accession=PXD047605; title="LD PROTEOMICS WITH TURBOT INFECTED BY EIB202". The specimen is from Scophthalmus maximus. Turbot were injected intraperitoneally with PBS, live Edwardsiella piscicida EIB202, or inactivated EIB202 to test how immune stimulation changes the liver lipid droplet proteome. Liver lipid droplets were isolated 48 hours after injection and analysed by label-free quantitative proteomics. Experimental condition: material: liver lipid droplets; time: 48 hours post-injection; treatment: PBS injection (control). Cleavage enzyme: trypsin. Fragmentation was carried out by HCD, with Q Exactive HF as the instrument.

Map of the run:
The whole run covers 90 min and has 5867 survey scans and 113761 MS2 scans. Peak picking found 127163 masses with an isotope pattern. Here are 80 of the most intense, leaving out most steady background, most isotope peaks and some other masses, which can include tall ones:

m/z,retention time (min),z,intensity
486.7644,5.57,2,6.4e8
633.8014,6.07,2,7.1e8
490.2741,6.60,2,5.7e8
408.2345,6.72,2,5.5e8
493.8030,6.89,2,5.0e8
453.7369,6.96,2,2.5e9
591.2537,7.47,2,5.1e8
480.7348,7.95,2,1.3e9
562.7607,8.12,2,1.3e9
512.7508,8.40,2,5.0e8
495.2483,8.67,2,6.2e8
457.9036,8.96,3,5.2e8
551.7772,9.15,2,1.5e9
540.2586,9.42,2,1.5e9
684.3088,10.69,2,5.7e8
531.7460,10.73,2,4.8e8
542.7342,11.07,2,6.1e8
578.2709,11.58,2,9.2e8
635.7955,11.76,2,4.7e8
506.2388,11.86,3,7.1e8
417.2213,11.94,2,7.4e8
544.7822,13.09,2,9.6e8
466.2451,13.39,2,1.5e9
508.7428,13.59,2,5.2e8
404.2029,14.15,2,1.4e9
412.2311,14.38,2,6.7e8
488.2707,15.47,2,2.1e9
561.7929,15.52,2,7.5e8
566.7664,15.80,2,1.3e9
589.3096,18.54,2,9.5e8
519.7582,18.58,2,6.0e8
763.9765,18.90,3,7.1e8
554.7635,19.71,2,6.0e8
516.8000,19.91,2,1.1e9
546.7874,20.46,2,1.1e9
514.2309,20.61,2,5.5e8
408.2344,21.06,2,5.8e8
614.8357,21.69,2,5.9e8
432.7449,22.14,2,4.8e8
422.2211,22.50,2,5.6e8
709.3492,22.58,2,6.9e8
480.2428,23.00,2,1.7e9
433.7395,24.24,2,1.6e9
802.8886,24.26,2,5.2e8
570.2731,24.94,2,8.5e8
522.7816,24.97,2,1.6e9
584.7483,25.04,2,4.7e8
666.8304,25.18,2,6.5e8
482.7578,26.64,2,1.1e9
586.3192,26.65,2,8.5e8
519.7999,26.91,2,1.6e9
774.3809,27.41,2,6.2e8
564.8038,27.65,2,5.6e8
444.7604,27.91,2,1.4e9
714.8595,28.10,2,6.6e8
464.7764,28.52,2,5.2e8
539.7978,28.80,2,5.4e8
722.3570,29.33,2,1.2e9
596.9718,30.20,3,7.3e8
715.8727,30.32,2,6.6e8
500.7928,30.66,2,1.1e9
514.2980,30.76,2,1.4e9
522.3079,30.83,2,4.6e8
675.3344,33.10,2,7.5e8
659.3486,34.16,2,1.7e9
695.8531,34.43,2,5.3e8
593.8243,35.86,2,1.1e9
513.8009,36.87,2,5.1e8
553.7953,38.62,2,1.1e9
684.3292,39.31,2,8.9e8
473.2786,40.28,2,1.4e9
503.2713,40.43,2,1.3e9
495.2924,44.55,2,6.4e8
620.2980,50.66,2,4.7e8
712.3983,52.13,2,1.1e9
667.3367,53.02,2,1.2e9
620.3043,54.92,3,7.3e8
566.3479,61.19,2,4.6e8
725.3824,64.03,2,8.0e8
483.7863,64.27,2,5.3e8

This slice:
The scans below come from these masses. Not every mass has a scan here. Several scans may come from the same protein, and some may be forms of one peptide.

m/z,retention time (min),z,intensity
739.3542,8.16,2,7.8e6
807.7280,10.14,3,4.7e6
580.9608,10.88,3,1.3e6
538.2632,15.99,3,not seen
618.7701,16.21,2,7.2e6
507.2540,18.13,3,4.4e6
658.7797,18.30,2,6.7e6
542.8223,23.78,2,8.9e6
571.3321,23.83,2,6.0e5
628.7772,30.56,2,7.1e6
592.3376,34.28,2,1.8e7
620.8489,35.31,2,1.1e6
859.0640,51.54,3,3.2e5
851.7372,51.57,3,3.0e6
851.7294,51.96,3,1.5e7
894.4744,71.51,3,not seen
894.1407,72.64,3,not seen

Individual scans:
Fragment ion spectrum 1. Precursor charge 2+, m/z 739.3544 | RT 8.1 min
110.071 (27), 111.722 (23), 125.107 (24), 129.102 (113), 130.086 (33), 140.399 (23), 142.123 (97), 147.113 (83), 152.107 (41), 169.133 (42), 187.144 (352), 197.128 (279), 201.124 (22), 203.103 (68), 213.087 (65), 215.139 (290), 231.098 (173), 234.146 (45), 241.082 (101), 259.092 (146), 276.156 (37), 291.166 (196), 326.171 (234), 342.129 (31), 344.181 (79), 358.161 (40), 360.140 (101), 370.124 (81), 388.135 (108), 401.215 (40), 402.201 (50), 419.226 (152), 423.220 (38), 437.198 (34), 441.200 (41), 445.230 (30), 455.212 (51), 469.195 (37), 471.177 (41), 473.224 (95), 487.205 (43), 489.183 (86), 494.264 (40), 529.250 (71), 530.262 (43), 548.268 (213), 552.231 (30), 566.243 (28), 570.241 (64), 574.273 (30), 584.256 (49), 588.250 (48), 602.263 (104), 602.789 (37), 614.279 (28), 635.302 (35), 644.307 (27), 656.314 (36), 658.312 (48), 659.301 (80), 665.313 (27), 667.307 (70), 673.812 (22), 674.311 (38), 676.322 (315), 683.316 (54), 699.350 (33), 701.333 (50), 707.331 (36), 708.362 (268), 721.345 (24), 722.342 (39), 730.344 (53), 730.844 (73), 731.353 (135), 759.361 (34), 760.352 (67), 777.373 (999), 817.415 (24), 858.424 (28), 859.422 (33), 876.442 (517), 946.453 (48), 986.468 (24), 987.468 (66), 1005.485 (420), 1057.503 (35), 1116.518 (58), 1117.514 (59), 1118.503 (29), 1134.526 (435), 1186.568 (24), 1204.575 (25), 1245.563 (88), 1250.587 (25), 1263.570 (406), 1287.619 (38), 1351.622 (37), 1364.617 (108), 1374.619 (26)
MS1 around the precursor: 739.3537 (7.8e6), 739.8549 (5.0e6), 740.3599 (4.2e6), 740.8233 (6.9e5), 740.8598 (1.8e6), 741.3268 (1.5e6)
What each peak is:
y1 +K: 147.11
y2 +S: 234.15
y3 +G: 291.17
y4 +Q: 419.23
y5 +E: 548.27
y6 +Q: 676.32
y7 +T: 777.37
y8 +V: 876.44
y9 +E: 1005.49
y10 +E: 1134.53
y11 +E: 1263.57
y12 +T: 1364.62
b2 +LT: 215.14
b3 +E: 344.18
b4 +E: 473.22
b5 +E: 602.26
b6 +V: 701.33
y1-H2O: 129.10
y1-NH3: 130.09
y4-H2O: 401.22
y4-NH3: 402.20
y5-H2O: 530.26
y6-H2O: 658.31
y6-NH3: 659.30
y7-H2O: 759.36
y7-NH3: 760.35
y8-H2O: 858.42
y8-NH3: 859.42
y9-H2O: 987.47
y10-H2O: 1116.52
y11-H2O: 1245.56
y12-H2O++: 673.81
b2-H2O: 197.13
b3-H2O: 326.17
b4-H2O: 455.21
b5-H2O: 584.26
a2: 187.14
a4: 445.23
a5: 574.27
parent-H2O++: 730.34
parent-NH3++: 730.84
int(VT): 201.12
int(TE-CO): 203.10
int(TE-H2O): 213.09
int(TE): 231.10
int(EE-H2O): 241.08
int(EE): 259.09
int(TEE-H2O): 342.13
int(EEV): 358.16
int(TEE): 360.14
int(EEE-H2O): 370.12
int(EEE): 388.14
int(EEEV): 487.21
int(TEEE): 489.18
y10-H2O isotope: 1117.51
Candidate sequences:
- LTEEEVTQEQGSK | confident, 99%
Protein: Putative plexin-B2-like (SMAX5B_019274, A0A2U9B3F2)

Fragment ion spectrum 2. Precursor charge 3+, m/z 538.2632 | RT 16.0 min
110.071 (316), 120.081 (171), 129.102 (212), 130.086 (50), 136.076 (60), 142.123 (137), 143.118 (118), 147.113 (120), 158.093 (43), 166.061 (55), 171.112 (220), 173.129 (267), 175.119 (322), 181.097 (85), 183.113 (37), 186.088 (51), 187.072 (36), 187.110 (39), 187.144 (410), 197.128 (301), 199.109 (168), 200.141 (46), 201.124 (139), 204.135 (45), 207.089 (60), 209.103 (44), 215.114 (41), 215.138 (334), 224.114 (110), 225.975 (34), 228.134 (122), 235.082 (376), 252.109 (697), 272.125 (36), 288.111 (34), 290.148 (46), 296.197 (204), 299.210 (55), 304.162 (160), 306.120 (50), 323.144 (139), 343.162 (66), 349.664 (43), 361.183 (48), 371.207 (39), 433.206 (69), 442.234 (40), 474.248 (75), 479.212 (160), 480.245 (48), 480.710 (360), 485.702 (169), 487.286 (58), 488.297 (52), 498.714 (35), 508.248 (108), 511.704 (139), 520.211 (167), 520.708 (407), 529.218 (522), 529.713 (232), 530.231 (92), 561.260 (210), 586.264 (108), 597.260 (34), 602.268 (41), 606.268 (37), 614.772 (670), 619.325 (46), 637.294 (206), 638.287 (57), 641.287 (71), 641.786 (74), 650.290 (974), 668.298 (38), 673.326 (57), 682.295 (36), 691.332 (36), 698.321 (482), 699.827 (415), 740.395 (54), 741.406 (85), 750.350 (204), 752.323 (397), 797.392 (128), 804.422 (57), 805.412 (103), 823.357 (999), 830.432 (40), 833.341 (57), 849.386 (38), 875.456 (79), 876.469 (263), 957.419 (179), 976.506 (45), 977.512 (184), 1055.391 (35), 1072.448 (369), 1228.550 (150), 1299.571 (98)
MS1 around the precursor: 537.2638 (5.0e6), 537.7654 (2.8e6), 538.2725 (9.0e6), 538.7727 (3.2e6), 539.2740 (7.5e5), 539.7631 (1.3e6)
What each peak is:
y1 +R: 175.12
y2 +E: 304.16
y3 +E: 433.21
y4 +Q: 561.26
y5 +H: 698.32
y5++: 349.66
y6 +V: 797.39
y7 +C[Carbamidomethyl]: 957.42
y7++: 479.21
y8 +D: 1072.45
y9++ +V: 586.26
y10 +G: 1228.55
y10++: 614.77
y11 +A: 1299.57
y11++: 650.29
y12++ +V: 699.83
y13++ +T: 750.35
b2 +IT: 215.14
y1-NH3: 158.09
y4-H2O++: 272.13
y10-NH3++: 606.27
y11-H2O++: 641.29
y11-NH3++: 641.79
b2-H2O: 197.13
b3-H2O: 296.20
a2: 187.14
int(VA-CO): 143.12
int(VA): 171.11
int(TV-CO): 173.13
int(TV-H2O): 183.11
int(TV): 201.12
int(VAG): 228.13
int(AGVD): 343.16
immonium H: 110.07
Candidate sequences:
- ITVAGVDC[Carbamidomethyl]VHQEER | confident, 99%
Protein: Putative plexin-B2-like (SMAX5B_019274, A0A2U9B3F2)

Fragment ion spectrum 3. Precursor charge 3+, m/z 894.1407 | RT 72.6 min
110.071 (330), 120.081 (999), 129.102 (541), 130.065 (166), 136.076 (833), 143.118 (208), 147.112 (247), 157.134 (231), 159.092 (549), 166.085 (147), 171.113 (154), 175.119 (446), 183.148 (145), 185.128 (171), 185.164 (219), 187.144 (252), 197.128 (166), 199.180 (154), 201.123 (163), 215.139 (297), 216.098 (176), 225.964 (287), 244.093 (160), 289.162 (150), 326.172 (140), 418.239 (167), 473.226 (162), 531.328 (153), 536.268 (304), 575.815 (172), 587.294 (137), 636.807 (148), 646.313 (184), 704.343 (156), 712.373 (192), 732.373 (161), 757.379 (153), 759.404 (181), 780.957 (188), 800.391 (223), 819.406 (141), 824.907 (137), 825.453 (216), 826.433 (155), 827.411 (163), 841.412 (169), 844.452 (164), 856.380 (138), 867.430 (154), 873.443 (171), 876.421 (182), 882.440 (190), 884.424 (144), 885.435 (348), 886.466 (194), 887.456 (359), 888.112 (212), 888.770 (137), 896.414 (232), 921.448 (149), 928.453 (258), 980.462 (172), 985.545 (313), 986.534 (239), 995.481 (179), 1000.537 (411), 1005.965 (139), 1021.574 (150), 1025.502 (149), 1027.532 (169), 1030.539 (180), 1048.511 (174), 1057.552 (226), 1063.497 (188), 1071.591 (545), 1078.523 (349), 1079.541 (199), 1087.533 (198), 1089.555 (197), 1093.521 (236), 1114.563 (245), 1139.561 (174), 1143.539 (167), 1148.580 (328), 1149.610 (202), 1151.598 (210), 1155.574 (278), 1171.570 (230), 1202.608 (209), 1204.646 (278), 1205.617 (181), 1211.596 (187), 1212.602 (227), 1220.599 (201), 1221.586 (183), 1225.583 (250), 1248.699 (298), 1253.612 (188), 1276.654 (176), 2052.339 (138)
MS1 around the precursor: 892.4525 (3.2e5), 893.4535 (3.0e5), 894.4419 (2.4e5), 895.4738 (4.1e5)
What each peak is:
y1 +R: 175.12
y3 +GG: 289.16
y6 +EVE: 646.31
y7 +I: 759.40
y8 +Q: 887.46
y9 +V: 986.53
y10 +A: 1057.55
y11 +G: 1114.56
y23++: 1212.60
b6: 712.37
b7 +L: 825.45
b9 +PV: 1021.57
b10++ +E: 575.82
y22-NH3++: 1155.57
b2-NH3++: 120.08
Candidate sequences:
- RVPPFDLPVELTNSGAVQIEVEGGR picked at isotope +1 | leaning, 80%
- RVPPFDLPVELTN[Deamidated]SGAVQIEVEGGR | doubtful, 15%
The 1 Da shift has two readings: isotope or deamidation.
Protein: Putative plexin-B2-like (SMAX5B_019274, A0A2U9B3F2)

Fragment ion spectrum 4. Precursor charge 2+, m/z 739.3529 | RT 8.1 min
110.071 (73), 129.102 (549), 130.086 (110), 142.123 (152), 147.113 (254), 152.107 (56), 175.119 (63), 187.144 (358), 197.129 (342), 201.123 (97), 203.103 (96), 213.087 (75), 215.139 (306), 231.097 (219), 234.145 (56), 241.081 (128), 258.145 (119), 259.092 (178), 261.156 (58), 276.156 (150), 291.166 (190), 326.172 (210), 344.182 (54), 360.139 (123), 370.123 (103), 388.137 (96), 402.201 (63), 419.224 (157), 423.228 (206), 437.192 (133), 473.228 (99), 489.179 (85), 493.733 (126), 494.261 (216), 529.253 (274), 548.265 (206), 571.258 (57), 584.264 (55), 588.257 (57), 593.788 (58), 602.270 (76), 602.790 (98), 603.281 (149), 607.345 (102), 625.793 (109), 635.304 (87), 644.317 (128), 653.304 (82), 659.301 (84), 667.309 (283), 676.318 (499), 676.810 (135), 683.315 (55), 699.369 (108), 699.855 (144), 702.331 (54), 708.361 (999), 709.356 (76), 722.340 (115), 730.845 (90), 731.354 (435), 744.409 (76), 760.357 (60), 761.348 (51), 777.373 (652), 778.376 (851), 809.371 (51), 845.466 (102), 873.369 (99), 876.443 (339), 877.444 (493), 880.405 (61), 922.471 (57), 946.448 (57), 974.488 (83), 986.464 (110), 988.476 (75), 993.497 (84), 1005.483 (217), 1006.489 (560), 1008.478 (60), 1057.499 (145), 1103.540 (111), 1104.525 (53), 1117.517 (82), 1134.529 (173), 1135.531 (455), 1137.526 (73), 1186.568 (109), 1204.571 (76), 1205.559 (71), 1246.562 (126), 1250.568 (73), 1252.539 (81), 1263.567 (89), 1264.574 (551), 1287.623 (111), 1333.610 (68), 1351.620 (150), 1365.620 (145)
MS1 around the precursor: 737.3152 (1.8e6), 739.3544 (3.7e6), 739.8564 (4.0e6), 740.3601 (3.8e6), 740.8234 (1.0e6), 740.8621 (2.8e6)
Same precursor as scan 1 and at about the same time. Shared peaks include that scan's y4, y5, y6, y7, y8, y9, y10 and y11.
What each peak is:
y1 +K: 147.11
y2 +S: 234.15
y3 +G: 291.17
y4 +Q: 419.22
y5 +E: 548.27
y6 +Q: 676.32
y7 +T: 777.37
y8 +V: 876.44
y9 +E: 1005.48
y10 +E: 1134.53
y11 +E: 1263.57
b2 +LT: 215.14
b3 +E: 344.18
b4 +E: 473.23
b5 +E: 602.27
y1-H2O: 129.10
y1-NH3: 130.09
y4-NH3: 402.20
y6-NH3: 659.30
b2-H2O: 197.13
b3-H2O: 326.17
a2: 187.14
parent-NH3++: 730.85
int(TEE): 360.14
int(EEE-H2O): 370.12
int(EEE): 388.14
int(TEEE): 489.18
Candidate sequences:
- LTEEEVTQEQGSK | confident, 99%
Protein: Putative plexin-B2-like (SMAX5B_019274, A0A2U9B3F2)

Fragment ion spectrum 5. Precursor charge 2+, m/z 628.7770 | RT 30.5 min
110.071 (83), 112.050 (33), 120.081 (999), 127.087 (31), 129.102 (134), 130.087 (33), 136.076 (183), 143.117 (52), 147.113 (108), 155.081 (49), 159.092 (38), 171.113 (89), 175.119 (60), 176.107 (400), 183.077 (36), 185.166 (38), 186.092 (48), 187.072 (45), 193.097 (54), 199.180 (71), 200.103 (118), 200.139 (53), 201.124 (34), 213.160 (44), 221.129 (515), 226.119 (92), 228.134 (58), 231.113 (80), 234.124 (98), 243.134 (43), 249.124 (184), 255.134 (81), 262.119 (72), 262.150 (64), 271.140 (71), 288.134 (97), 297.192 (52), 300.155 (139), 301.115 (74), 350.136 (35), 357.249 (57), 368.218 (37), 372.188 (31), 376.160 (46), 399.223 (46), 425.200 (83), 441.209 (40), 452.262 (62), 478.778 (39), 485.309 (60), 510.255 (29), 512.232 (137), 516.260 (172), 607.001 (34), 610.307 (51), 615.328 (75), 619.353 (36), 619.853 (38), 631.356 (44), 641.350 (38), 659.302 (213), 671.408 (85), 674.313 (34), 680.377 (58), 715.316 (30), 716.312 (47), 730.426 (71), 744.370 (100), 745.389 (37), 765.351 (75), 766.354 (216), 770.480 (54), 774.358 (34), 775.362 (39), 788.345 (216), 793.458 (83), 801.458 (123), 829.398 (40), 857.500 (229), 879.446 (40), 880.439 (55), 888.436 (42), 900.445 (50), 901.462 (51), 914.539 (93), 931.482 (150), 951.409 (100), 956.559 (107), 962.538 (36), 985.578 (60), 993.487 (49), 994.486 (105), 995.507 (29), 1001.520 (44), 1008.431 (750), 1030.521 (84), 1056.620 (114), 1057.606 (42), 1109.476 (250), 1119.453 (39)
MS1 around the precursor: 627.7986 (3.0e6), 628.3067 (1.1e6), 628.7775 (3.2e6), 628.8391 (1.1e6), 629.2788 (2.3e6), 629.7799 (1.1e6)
What each peak is:
y1 +K: 147.11
y3 +YD: 425.20
y4 +S: 512.23
y5 +F: 659.30
y6 +E: 788.35
y7 +Y: 951.41
y8 +G: 1008.43
y9 +T: 1109.48
b2 +FT: 249.12
y1-H2O: 129.10
y1-NH3: 130.09
b2-H2O: 231.11
b3-H2O: 288.13
a2: 221.13
int(GYE): 350.14
immonium F: 120.08
immonium Y: 136.08
Candidate sequences:
- FTGYEFSYDK | confident, 99%
Protein: Putative plexin-B2-like (SMAX5B_019274, A0A2U9B3F2)
Likely co-fragmented peptide: GGGEVSVTVNPLK [z=2] - b4 301.12, y3 357.25, y6 671.41, y7 770.48, b10 900.45

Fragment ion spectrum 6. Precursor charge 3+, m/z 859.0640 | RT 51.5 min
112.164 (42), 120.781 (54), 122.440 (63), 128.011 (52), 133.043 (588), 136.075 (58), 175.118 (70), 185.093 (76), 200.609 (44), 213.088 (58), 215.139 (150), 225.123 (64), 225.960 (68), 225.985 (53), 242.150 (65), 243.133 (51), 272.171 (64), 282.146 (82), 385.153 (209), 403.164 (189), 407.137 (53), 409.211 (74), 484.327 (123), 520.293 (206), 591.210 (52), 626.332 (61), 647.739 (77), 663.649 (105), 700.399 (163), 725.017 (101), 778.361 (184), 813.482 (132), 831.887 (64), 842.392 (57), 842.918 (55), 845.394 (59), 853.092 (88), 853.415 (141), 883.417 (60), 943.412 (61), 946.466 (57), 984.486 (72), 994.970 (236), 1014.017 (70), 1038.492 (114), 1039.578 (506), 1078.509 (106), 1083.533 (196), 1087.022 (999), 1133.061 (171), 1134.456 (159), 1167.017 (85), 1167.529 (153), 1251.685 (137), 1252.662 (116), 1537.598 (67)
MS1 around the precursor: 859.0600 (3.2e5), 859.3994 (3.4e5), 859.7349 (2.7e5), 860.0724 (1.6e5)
What each peak is:
y1 +R: 175.12
y2 +P: 272.17
y4 +IV: 484.33
y6 +TD: 700.40
y7 +I: 813.48
y9 +PE: 1039.58
y9++: 520.29
y14++: 831.89
y17++ +PQT: 994.97
y18++ +S: 1038.49
y19++ +P: 1087.02
y20++ +C[Carbamidomethyl]: 1167.02
b2 +EL: 243.13
b3 +C[Carbamidomethyl]: 403.16
y19-NH3++: 1078.51
b2-H2O: 225.12
b3-H2O: 385.15
a2: 215.14
int(PS): 185.09
int(PSP): 282.15
immonium C(cam): 133.04
y20++ isotope: 1167.53
Candidate sequences:
- ELC[Carbamidomethyl]PSPQTTQC[Carbamidomethyl]PDPEITDIVPR with a sodium ion in place of a proton (+21.982 Da) (unlocalised) | fairly confident, 90%
Protein: Putative plexin-B2-like (SMAX5B_019274, A0A2U9B3F2)

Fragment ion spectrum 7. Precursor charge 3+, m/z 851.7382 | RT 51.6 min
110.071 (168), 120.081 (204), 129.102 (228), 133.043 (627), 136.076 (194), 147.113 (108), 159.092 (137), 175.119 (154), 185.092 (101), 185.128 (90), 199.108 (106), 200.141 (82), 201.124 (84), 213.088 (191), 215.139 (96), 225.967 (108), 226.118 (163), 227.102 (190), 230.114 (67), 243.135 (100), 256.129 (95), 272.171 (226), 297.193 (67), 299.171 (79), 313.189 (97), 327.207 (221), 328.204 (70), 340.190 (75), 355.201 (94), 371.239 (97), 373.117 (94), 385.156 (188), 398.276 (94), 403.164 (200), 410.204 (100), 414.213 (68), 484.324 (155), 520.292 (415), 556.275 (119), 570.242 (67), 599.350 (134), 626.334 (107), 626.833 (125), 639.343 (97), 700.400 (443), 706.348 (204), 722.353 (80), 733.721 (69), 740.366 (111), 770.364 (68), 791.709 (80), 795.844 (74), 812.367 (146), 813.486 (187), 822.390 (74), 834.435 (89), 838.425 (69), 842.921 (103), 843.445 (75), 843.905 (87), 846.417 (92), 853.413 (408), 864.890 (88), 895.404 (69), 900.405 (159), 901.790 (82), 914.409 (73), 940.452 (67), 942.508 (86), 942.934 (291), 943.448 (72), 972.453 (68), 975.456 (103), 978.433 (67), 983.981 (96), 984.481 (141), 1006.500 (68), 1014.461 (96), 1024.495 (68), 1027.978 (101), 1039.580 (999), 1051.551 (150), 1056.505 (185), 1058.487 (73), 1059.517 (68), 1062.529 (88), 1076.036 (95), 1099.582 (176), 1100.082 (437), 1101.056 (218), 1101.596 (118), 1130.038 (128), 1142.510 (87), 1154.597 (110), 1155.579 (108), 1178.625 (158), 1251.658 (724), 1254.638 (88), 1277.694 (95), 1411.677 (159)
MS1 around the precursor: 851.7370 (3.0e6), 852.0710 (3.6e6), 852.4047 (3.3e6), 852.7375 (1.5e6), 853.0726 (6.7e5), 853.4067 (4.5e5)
Compared with scan 6, the neutral mass is about 21.98 Da lighter. The peaks in common include that scan's b3, y1, y2, y4, y6, y7, y9 and y9++. Shifted by that mass, divided by the ion's charge: that scan's y17++ to 983.98.
What each peak is:
y1 +R: 175.12
y2 +P: 272.17
y3 +V: 371.24
y4 +I: 484.32
y5 +D: 599.35
y6 +T: 700.40
y7 +I: 813.49
y9 +PE: 1039.58
y9++: 520.29
y10 +D: 1154.60
y11 +P: 1251.66
y11++: 626.33
y12 +C[Carbamidomethyl]: 1411.68
y12++: 706.35
y17++: 983.98
b2 +EL: 243.14
b3 +C[Carbamidomethyl]: 403.16
b7: 812.37
b9 +TT: 1014.46
b10 +Q: 1142.51
y17-NH3++: 975.46
b3-H2O: 385.16
b8-H2O: 895.40
a2: 215.14
int(C[Carbamidomethyl]PD): 373.12
int(PSPQ): 410.20
int(PQTTQ): 556.28
immonium C(cam): 133.04
y11++ isotope: 626.83
y17++ isotope: 984.48
Candidate sequences:
- ELC[Carbamidomethyl]PSPQTTQC[Carbamidomethyl]PDPEITDIVPR | confident, 99%
Protein: Putative plexin-B2-like (SMAX5B_019274, A0A2U9B3F2)

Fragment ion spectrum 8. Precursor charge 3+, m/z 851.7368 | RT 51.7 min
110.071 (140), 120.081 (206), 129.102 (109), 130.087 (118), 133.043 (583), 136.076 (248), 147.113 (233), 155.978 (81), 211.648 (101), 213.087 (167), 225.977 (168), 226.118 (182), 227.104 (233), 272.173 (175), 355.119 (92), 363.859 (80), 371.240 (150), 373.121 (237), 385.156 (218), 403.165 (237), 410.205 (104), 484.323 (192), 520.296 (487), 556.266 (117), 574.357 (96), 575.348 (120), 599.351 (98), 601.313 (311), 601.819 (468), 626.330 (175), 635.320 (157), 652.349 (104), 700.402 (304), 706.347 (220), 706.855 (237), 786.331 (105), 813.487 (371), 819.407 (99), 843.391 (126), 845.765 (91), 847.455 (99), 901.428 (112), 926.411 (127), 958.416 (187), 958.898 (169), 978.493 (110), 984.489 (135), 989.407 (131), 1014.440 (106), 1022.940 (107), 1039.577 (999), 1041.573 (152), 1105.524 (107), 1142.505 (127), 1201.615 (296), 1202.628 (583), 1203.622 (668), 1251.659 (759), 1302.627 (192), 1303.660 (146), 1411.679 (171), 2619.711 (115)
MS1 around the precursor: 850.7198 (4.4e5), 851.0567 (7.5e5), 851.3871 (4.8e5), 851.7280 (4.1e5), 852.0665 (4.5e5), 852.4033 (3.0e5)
The same precursor as scan 7 and at about the same time. Recurring here: scan 7's y6, y7, y9, y9++, y11, y11++, y12 and y12++.
What each peak is:
y2 +PR: 272.17
y3 +V: 371.24
y4 +I: 484.32
y5 +D: 599.35
y6 +T: 700.40
y7 +I: 813.49
y9 +PE: 1039.58
y9++: 520.30
y11 +PD: 1251.66
y11++: 626.33
y12 +C[Carbamidomethyl]: 1411.68
y12++: 706.35
b3 +ELC[Carbamidomethyl]: 403.17
b9: 1014.44
b10 +Q: 1142.51
b3-H2O: 385.16
int(C[Carbamidomethyl]PD): 373.12
int(PSPQ): 410.21
immonium C(cam): 133.04
y12++ isotope: 706.86
Candidate sequences:
- ELC[Carbamidomethyl]PSPQTTQC[Carbamidomethyl]PDPEITDIVPR | confident, 99%
Protein: Putative plexin-B2-like (SMAX5B_019274, A0A2U9B3F2)

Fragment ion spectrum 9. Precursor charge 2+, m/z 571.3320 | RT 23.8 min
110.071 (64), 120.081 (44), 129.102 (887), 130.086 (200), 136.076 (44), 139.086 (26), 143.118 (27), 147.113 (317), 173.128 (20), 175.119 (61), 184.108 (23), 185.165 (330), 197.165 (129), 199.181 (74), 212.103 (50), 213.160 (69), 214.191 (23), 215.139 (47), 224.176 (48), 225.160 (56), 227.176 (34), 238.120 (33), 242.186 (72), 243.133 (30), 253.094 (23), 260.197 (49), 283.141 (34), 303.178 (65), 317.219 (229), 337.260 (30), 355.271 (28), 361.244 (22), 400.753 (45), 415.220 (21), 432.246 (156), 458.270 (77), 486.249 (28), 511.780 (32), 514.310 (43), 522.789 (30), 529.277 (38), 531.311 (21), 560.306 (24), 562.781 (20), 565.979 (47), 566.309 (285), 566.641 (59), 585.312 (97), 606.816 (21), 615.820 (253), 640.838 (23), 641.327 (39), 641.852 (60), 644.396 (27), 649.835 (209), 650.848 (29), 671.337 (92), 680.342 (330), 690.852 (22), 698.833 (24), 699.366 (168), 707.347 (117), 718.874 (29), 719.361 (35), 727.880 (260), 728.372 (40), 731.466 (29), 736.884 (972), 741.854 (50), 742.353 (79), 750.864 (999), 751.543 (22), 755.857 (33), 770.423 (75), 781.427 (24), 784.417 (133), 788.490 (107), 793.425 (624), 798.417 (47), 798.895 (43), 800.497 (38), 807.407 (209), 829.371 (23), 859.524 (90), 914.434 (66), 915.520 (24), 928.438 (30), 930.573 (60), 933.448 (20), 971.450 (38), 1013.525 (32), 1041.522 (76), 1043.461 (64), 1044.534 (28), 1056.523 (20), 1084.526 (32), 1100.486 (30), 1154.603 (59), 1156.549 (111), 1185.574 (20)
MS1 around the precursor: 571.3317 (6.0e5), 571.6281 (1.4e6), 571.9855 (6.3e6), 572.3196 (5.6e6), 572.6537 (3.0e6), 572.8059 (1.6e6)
What each peak is:
y1 +K: 147.11
y2 +I: 260.20
y3 +T: 361.24
y7: 731.47
y8 +G: 788.49
y9 +A: 859.52
y11++ +PA: 514.31
b2 +[Carbamidomethyl]-GP: 212.10
b3 +A: 283.14
b9: 781.43
y1-H2O: 129.10
y1-NH3: 130.09
y2-H2O: 242.19
a2: 184.11
Candidate sequences:
- [Carbamidomethyl]-GPAAGGTVITIK | tentative, 40%
Protein: Putative plexin-B2-like (SMAX5B_019274, A0A2U9B3F2), if the peptide is right

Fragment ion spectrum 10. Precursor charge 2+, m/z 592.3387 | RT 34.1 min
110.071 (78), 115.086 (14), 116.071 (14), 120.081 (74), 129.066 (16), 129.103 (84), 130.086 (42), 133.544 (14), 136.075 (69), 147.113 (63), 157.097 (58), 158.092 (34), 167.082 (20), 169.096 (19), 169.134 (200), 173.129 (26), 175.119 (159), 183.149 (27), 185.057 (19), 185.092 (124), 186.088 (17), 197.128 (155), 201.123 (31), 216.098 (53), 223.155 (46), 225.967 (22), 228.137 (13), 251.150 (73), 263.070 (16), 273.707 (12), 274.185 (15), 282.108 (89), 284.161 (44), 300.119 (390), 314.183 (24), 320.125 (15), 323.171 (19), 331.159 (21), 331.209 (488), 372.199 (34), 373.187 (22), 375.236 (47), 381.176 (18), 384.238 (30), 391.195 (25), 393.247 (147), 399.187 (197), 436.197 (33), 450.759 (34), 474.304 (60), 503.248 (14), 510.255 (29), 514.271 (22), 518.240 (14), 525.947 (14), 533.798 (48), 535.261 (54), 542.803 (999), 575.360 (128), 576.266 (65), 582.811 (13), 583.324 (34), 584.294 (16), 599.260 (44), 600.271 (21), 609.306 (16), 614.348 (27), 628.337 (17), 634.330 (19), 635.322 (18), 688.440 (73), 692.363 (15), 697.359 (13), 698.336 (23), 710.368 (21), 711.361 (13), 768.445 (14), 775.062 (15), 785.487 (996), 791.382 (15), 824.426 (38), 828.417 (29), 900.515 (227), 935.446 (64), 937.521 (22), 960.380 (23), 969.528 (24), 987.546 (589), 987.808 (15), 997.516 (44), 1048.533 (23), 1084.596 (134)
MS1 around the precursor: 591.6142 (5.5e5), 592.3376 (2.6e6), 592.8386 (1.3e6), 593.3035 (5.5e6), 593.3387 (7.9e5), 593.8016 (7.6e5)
What each peak is:
y1 +R: 175.12
y2 +V: 274.19
y3 +T: 375.24
y4 +V: 474.30
y6 +LT: 688.44
y7 +P: 785.49
y7++: 393.25
y8 +D: 900.52
y8++: 450.76
y9 +S: 987.55
y10 +P: 1084.60
y10++: 542.80
b2 +VP: 197.13
b3 +S: 284.16
b4 +D: 399.19
b7 +PLT: 710.37
y1-NH3: 158.09
y7-H2O++: 384.24
y9-H2O: 969.53
y10-H2O++: 533.80
b4-H2O: 381.18
b7-H2O: 692.36
a2: 169.13
int(PS-CO): 157.10
int(PS-H2O): 167.08
int(TV-CO): 173.13
int(PS): 185.09
int(TV): 201.12
int(PSD-H2O): 282.11
int(PSD): 300.12
int(PSDPL): 510.26
Candidate sequences:
- VPSDPLTVTVR | confident, 99%
Protein: Putative plexin-B2-like (SMAX5B_019274, A0A2U9B3F2)

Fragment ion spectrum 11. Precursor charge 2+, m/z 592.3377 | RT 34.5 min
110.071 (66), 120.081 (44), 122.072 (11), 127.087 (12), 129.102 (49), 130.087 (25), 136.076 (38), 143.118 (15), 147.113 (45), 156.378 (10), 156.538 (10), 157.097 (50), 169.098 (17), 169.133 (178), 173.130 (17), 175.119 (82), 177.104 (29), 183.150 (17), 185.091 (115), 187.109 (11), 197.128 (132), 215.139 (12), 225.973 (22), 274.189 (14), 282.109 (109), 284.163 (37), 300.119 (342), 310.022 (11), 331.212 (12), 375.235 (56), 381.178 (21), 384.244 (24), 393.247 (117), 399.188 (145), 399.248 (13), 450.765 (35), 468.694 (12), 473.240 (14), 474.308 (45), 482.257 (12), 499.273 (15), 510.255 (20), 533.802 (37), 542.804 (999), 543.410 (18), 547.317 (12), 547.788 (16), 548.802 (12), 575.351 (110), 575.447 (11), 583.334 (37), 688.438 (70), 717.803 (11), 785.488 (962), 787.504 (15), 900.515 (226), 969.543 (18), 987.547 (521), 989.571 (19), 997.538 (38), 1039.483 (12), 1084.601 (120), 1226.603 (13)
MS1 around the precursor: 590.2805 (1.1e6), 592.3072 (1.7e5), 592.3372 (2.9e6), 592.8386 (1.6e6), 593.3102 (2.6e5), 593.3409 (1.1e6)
The same precursor as scan 10 and at about the same time. Recurring here: scan 10's y6, y7, y7++, y8, y8++, y9, y10 and y10++.
What each peak is:
y1 +R: 175.12
y2 +V: 274.19
y3 +T: 375.24
y4 +V: 474.31
y5 +T: 575.35
y6 +L: 688.44
y7 +P: 785.49
y7++: 393.25
y8 +D: 900.52
y8++: 450.77
y9 +S: 987.55
y10 +P: 1084.60
y10++: 542.80
b2 +VP: 197.13
b3 +S: 284.16
b4 +D: 399.19
y7-H2O++: 384.24
y9-H2O: 969.54
y10-H2O++: 533.80
b4-H2O: 381.18
a2: 169.13
parent-H2O++: 583.33
int(PS-CO): 157.10
int(PS): 185.09
int(LT): 215.14
int(PSD-H2O): 282.11
int(PSD): 300.12
int(PSDPL): 510.26
Candidate sequences:
- VPSDPLTVTVR | confident, 99%
Protein: Putative plexin-B2-like (SMAX5B_019274, A0A2U9B3F2)

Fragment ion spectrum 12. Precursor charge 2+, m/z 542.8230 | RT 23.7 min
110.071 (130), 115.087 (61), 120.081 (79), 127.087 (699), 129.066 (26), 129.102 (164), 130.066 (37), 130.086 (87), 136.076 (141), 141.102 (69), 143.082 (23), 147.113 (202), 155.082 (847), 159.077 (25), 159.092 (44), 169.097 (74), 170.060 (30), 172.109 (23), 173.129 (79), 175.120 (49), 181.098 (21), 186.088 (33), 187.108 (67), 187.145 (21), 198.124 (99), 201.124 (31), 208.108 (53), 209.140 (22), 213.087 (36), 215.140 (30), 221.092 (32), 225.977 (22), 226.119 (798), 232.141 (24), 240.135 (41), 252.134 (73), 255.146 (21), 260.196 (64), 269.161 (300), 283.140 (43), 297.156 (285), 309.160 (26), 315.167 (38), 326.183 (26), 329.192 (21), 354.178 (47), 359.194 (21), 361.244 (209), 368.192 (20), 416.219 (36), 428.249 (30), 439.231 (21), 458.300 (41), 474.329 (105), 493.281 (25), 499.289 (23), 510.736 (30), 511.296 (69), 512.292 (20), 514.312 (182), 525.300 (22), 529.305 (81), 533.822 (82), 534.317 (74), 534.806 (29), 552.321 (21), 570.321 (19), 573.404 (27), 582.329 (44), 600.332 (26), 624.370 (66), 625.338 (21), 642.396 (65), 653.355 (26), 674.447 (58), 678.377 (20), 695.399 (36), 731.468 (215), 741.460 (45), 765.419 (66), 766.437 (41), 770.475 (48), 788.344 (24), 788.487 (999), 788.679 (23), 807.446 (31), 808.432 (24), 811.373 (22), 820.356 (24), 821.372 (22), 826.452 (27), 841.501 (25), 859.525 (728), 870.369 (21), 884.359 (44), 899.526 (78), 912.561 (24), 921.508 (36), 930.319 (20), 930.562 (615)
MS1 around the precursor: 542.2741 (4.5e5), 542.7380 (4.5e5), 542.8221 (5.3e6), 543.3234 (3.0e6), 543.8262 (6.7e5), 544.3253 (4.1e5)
What each peak is:
y1 +K: 147.11
y2 +I: 260.20
y3 +T: 361.24
y4 +I: 474.33
y6 +TV: 674.45
y7 +G: 731.47
y8 +G: 788.49
y9 +A: 859.53
y10 +A: 930.56
y11++ +P: 514.31
b2 +GP: 155.08
b3 +A: 226.12
b4 +A: 297.16
b5 +G: 354.18
y1-H2O: 129.10
y1-NH3: 130.09
y8-H2O: 770.48
b3-H2O: 208.11
a2: 127.09
a3: 198.12
a4: 269.16
a5: 326.18
parent-H2O++: 533.82
int(AA-CO): 115.09
int(AG): 129.07
int(PA-CO): 141.10
int(AA): 143.08
int(GT): 159.08
int(PA): 169.10
int(TV-CO): 173.13
int(AGG): 186.09
int(IT-CO): 187.15
int(TV): 201.12
int(IT): 215.14
int(PAA): 240.14
int(GGTV): 315.17
Candidate sequences:
- GPAAGGTVITIK | confident, 99%
Protein: Putative plexin-B2-like (SMAX5B_019274, A0A2U9B3F2)

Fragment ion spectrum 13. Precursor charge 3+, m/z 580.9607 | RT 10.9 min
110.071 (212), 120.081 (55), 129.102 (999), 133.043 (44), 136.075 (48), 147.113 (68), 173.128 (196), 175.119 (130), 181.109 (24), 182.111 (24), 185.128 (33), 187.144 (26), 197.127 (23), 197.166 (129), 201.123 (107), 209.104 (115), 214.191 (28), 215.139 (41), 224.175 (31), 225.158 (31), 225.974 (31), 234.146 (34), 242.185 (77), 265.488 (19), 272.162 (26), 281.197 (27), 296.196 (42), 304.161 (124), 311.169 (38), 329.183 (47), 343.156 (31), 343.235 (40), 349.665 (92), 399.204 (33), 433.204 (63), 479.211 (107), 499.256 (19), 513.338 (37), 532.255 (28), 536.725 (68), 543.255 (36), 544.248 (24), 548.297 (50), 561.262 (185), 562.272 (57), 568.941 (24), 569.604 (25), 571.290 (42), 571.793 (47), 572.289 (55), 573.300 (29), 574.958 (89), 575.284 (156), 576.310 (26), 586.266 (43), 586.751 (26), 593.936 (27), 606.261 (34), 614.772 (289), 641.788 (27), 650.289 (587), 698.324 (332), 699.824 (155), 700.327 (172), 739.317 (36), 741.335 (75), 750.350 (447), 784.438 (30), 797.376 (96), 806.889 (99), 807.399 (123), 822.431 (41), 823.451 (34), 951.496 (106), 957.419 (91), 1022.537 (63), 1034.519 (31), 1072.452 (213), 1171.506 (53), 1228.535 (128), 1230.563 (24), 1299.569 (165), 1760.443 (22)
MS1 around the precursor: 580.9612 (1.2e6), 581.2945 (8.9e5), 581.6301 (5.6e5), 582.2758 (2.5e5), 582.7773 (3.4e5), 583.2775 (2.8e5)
Compared with scan 2, this peptide measures about 128.09 Da heavier. Recurring here: scan 2's y8, y9++, y10, y10++, y11, y11++, y12++ and y13++. Shifted by that mass: scan 2's b2 to 343.24 (b3 here).
What each peak is:
y1 +R: 175.12
y2 +E: 304.16
y3 +E: 433.20
y4 +Q: 561.26
y5 +H: 698.32
y5++: 349.67
y6 +V: 797.38
y6++: 399.20
y7 +C[Carbamidomethyl]: 957.42
y7++: 479.21
y8 +D: 1072.45
y8++: 536.73
y9 +V: 1171.51
y9++: 586.27
y10 +G: 1228.54
y10++: 614.77
y11 +A: 1299.57
y11++: 650.29
y12++ +V: 699.82
y13++ +T: 750.35
y14++ +I: 806.89
b2 +KI: 242.19
b3 +T: 343.24
b5 +VA: 513.34
y4-H2O: 543.26
y10-NH3++: 606.26
y13-H2O++: 741.34
b2-H2O: 224.18
b2-NH3: 225.16
a2: 214.19
parent-H2O+++: 574.96
parent-NH3+++: 575.28
int(TV-CO): 173.13
int(IT-CO): 187.14
int(IT-H2O): 197.13
int(TV): 201.12
int(IT): 215.14
int(TVA): 272.16
int(TVAG): 329.18
immonium H: 110.07
immonium C(cam): 133.04
y12++ isotope: 700.33
Candidate sequences:
- KITVAGVDC[Carbamidomethyl]VHQEER | confident, 99%
Protein: Putative plexin-B2-like (SMAX5B_019274, A0A2U9B3F2)

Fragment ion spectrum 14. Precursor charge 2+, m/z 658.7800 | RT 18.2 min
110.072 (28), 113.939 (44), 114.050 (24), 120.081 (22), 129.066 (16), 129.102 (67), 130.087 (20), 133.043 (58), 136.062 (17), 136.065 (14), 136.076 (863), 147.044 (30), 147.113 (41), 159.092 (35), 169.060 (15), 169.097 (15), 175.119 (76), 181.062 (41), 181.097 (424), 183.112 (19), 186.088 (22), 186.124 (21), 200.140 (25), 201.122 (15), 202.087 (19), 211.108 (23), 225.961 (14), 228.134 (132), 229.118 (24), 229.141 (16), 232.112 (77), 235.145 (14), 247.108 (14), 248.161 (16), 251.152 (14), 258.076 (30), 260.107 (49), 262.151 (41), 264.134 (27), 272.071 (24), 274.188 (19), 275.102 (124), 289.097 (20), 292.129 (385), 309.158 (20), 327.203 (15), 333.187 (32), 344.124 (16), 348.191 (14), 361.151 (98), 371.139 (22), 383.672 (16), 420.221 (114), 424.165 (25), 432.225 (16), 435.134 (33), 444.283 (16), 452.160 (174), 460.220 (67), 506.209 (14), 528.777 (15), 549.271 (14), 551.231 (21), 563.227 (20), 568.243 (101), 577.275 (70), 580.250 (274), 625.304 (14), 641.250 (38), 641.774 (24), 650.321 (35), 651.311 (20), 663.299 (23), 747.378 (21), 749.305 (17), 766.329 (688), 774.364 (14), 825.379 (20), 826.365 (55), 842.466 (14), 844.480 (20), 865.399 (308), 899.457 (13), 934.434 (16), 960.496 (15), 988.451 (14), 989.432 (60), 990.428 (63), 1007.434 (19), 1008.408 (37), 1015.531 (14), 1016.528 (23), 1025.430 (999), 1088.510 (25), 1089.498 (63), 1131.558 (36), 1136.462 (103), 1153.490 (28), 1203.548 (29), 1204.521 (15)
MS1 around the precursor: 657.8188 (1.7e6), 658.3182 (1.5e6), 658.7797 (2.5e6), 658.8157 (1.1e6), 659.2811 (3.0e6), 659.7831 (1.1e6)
What each peak is:
y1 +R: 175.12
y2 +S: 262.15
y3 +A: 333.19
y4 +S: 420.22
y5 +C[Carbamidomethyl]: 580.25
y6 +W: 766.33
y6++: 383.67
y7 +V: 865.40
y8 +C[Carbamidomethyl]: 1025.43
y9 +Q: 1153.49
b2 +YQ: 292.13
b3 +C[Carbamidomethyl]: 452.16
b4 +V: 551.23
y5-NH3: 563.23
y6-NH3: 749.31
y8-NH3: 1008.41
y9-NH3: 1136.46
y9-H2O++: 568.24
b2-NH3: 275.10
b3-NH3: 435.13
a2: 264.13
a3: 424.17
int(C[Carbamidomethyl]V-CO): 232.11
int(C[Carbamidomethyl]V): 260.11
int(QC[Carbamidomethyl]): 289.10
immonium C(cam): 133.04
immonium Y: 136.08
immonium W: 159.09
Candidate sequences:
- YQC[Carbamidomethyl]VWC[Carbamidomethyl]SASR | confident, 99%
Protein: Putative plexin-B2-like (SMAX5B_019274, A0A2U9B3F2)

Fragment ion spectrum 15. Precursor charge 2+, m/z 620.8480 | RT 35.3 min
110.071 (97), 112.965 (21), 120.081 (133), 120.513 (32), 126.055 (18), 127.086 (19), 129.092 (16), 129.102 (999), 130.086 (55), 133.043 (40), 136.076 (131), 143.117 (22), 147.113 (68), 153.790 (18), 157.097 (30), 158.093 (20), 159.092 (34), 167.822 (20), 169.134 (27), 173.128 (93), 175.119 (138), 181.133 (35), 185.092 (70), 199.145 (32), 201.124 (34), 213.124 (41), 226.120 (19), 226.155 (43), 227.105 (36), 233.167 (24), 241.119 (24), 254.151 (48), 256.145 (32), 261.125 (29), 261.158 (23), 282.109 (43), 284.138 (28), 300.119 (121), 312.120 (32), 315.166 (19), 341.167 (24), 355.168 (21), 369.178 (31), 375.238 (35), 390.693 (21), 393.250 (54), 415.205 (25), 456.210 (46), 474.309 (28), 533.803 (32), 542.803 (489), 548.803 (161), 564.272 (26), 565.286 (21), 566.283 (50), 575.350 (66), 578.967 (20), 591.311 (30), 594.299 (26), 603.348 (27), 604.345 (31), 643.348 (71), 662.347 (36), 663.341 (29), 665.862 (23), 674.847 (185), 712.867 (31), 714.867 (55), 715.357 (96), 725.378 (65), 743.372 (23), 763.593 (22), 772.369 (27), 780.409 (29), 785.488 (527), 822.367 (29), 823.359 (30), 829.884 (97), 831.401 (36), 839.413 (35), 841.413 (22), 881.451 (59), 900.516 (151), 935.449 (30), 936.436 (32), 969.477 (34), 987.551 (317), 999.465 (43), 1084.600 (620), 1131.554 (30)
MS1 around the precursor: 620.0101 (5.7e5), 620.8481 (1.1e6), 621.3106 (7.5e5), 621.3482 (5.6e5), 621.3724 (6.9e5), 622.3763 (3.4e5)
Relative to scan 10, this peptide measures about 57.02 Da heavier. Recurring here: that scan's y3, y4, y7, y7++, y8, y9, y10 and y10++. Shifted by that mass: scan 10's b2 to 254.15, b4 to 456.21.
What each peak is:
y1 +R: 175.12
y3 +TV: 375.24
y4 +V: 474.31
y5 +T: 575.35
y7 +PL: 785.49
y7++: 393.25
y8 +D: 900.52
y9 +S: 987.55
y10 +P: 1084.60
y10++: 542.80
b1 +[Carbamidomethyl]-V: 157.10
b2 +P: 254.15
b4 +SD: 456.21
y1-NH3: 158.09
y10-H2O++: 533.80
a1: 129.10
a2: 226.16
int(TV-CO): 173.13
int(PS): 185.09
int(TV): 201.12
int(PSD-H2O): 282.11
int(PSD): 300.12
Candidate sequences:
- [Carbamidomethyl]-VPSDPLTVTVR | fairly confident, 90%
Protein: Putative plexin-B2-like (SMAX5B_019274, A0A2U9B3F2)

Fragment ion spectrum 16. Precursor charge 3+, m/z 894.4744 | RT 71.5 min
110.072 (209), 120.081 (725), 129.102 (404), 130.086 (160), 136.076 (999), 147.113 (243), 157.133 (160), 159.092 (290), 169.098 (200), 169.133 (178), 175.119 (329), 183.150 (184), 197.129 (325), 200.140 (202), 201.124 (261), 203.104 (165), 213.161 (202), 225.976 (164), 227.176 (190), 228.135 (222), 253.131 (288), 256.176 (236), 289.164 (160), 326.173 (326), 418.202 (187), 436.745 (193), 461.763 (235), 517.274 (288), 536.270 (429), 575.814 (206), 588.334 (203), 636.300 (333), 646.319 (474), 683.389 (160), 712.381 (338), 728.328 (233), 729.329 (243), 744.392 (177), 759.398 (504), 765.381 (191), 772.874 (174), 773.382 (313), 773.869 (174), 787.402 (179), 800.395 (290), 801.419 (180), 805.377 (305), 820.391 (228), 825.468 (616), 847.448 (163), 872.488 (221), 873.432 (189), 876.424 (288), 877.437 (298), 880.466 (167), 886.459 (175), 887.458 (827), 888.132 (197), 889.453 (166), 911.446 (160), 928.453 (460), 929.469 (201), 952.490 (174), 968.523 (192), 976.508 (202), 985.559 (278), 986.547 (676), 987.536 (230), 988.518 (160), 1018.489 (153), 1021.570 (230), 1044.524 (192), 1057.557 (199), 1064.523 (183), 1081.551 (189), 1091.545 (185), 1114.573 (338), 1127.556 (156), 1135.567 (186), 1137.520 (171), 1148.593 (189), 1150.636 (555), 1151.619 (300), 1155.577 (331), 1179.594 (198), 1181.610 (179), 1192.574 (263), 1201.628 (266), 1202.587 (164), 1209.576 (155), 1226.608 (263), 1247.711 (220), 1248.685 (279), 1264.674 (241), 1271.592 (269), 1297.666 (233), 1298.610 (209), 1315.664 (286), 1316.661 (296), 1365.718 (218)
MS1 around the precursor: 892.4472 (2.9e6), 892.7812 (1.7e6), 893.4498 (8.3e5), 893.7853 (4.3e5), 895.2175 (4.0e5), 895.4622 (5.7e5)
What each peak is:
y1 +R: 175.12
y3 +GG: 289.16
y4 +E: 418.20
y5 +V: 517.27
y6 +E: 646.32
y7 +I: 759.40
y8 +Q: 887.46
y10 +AV: 1057.56
y11 +G: 1114.57
y12 +S: 1201.63
y13 +N: 1315.66
b2 +RV: 256.18
b6: 712.38
b7 +L: 825.47
b8++ +P: 461.76
b9 +V: 1021.57
b10 +E: 1150.64
b10++: 575.81
b16++: 847.45
y9-H2O: 968.52
y13-H2O: 1297.67
y13-NH3: 1298.61
y22-NH3++: 1155.58
b2-NH3++: 120.08
b18-NH3++: 952.49
parent-NH3+++: 888.13
int(GAV): 228.14
int(DLP): 326.17
y13 isotope: 1316.66
Candidate sequences:
- RVPPFDLPVELTNSGAVQIEVEGGR picked at isotope +2 | fairly confident, 95%
Protein: Putative plexin-B2-like (SMAX5B_019274, A0A2U9B3F2)

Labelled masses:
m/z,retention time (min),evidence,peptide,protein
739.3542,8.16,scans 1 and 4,LTEEEVTQEQGSK,Putative plexin-B2-like (A0A2U9B3F2)
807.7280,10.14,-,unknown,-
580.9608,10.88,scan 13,KITVAGVDC[Carbamidomethyl]VHQEER,Putative plexin-B2-like (A0A2U9B3F2)
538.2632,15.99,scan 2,ITVAGVDC[Carbamidomethyl]VHQEER,Putative plexin-B2-like (A0A2U9B3F2)
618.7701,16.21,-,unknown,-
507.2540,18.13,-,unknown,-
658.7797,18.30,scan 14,YQC[Carbamidomethyl]VWC[Carbamidomethyl]SASR,Putative plexin-B2-like (A0A2U9B3F2)
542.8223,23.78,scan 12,GPAAGGTVITIK,Putative plexin-B2-like (A0A2U9B3F2)
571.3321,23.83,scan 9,[Carbamidomethyl]-GPAAGGTVITIK (only a guess),"Putative plexin-B2-like (A0A2U9B3F2), if the peptide is right"
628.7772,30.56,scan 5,FTGYEFSYDK,Putative plexin-B2-like (A0A2U9B3F2)
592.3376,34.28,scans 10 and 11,VPSDPLTVTVR,Putative plexin-B2-like (A0A2U9B3F2)
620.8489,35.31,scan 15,[Carbamidomethyl]-VPSDPLTVTVR,Putative plexin-B2-like (A0A2U9B3F2)
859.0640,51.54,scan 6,"ELC[Carbamidomethyl]PSPQTTQC[Carbamidomethyl]PDPEITDIVPR and a sodium ion in place of a proton (+21.982 Da), position not fixed by the fragments",Putative plexin-B2-like (A0A2U9B3F2)
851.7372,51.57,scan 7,ELC[Carbamidomethyl]PSPQTTQC[Carbamidomethyl]PDPEITDIVPR,Putative plexin-B2-like (A0A2U9B3F2)
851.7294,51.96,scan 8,ELC[Carbamidomethyl]PSPQTTQC[Carbamidomethyl]PDPEITDIVPR,Putative plexin-B2-like (A0A2U9B3F2)
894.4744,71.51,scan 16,RVPPFDLPVELTNSGAVQIEVEGGR picked at isotope +2,Putative plexin-B2-like (A0A2U9B3F2)
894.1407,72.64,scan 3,RVPPFDLPVELTNSGAVQIEVEGGR picked at isotope +1 (uncertain),Putative plexin-B2-like (A0A2U9B3F2)

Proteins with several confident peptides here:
- Scans 1, 2, 3, 4, 5, 6, 7, 8, 10, 11, 12, 13, 14, 15 and 16: 9 peptides of Putative plexin-B2-like (SMAX5B_019274, A0A2U9B3F2). These scans cover residues 746-758, 761-770, 817-826, 832-853, 879-893, 909-933, 956-967 and 1009-1019 of its 1881 residues. Scan 9 may belong here too.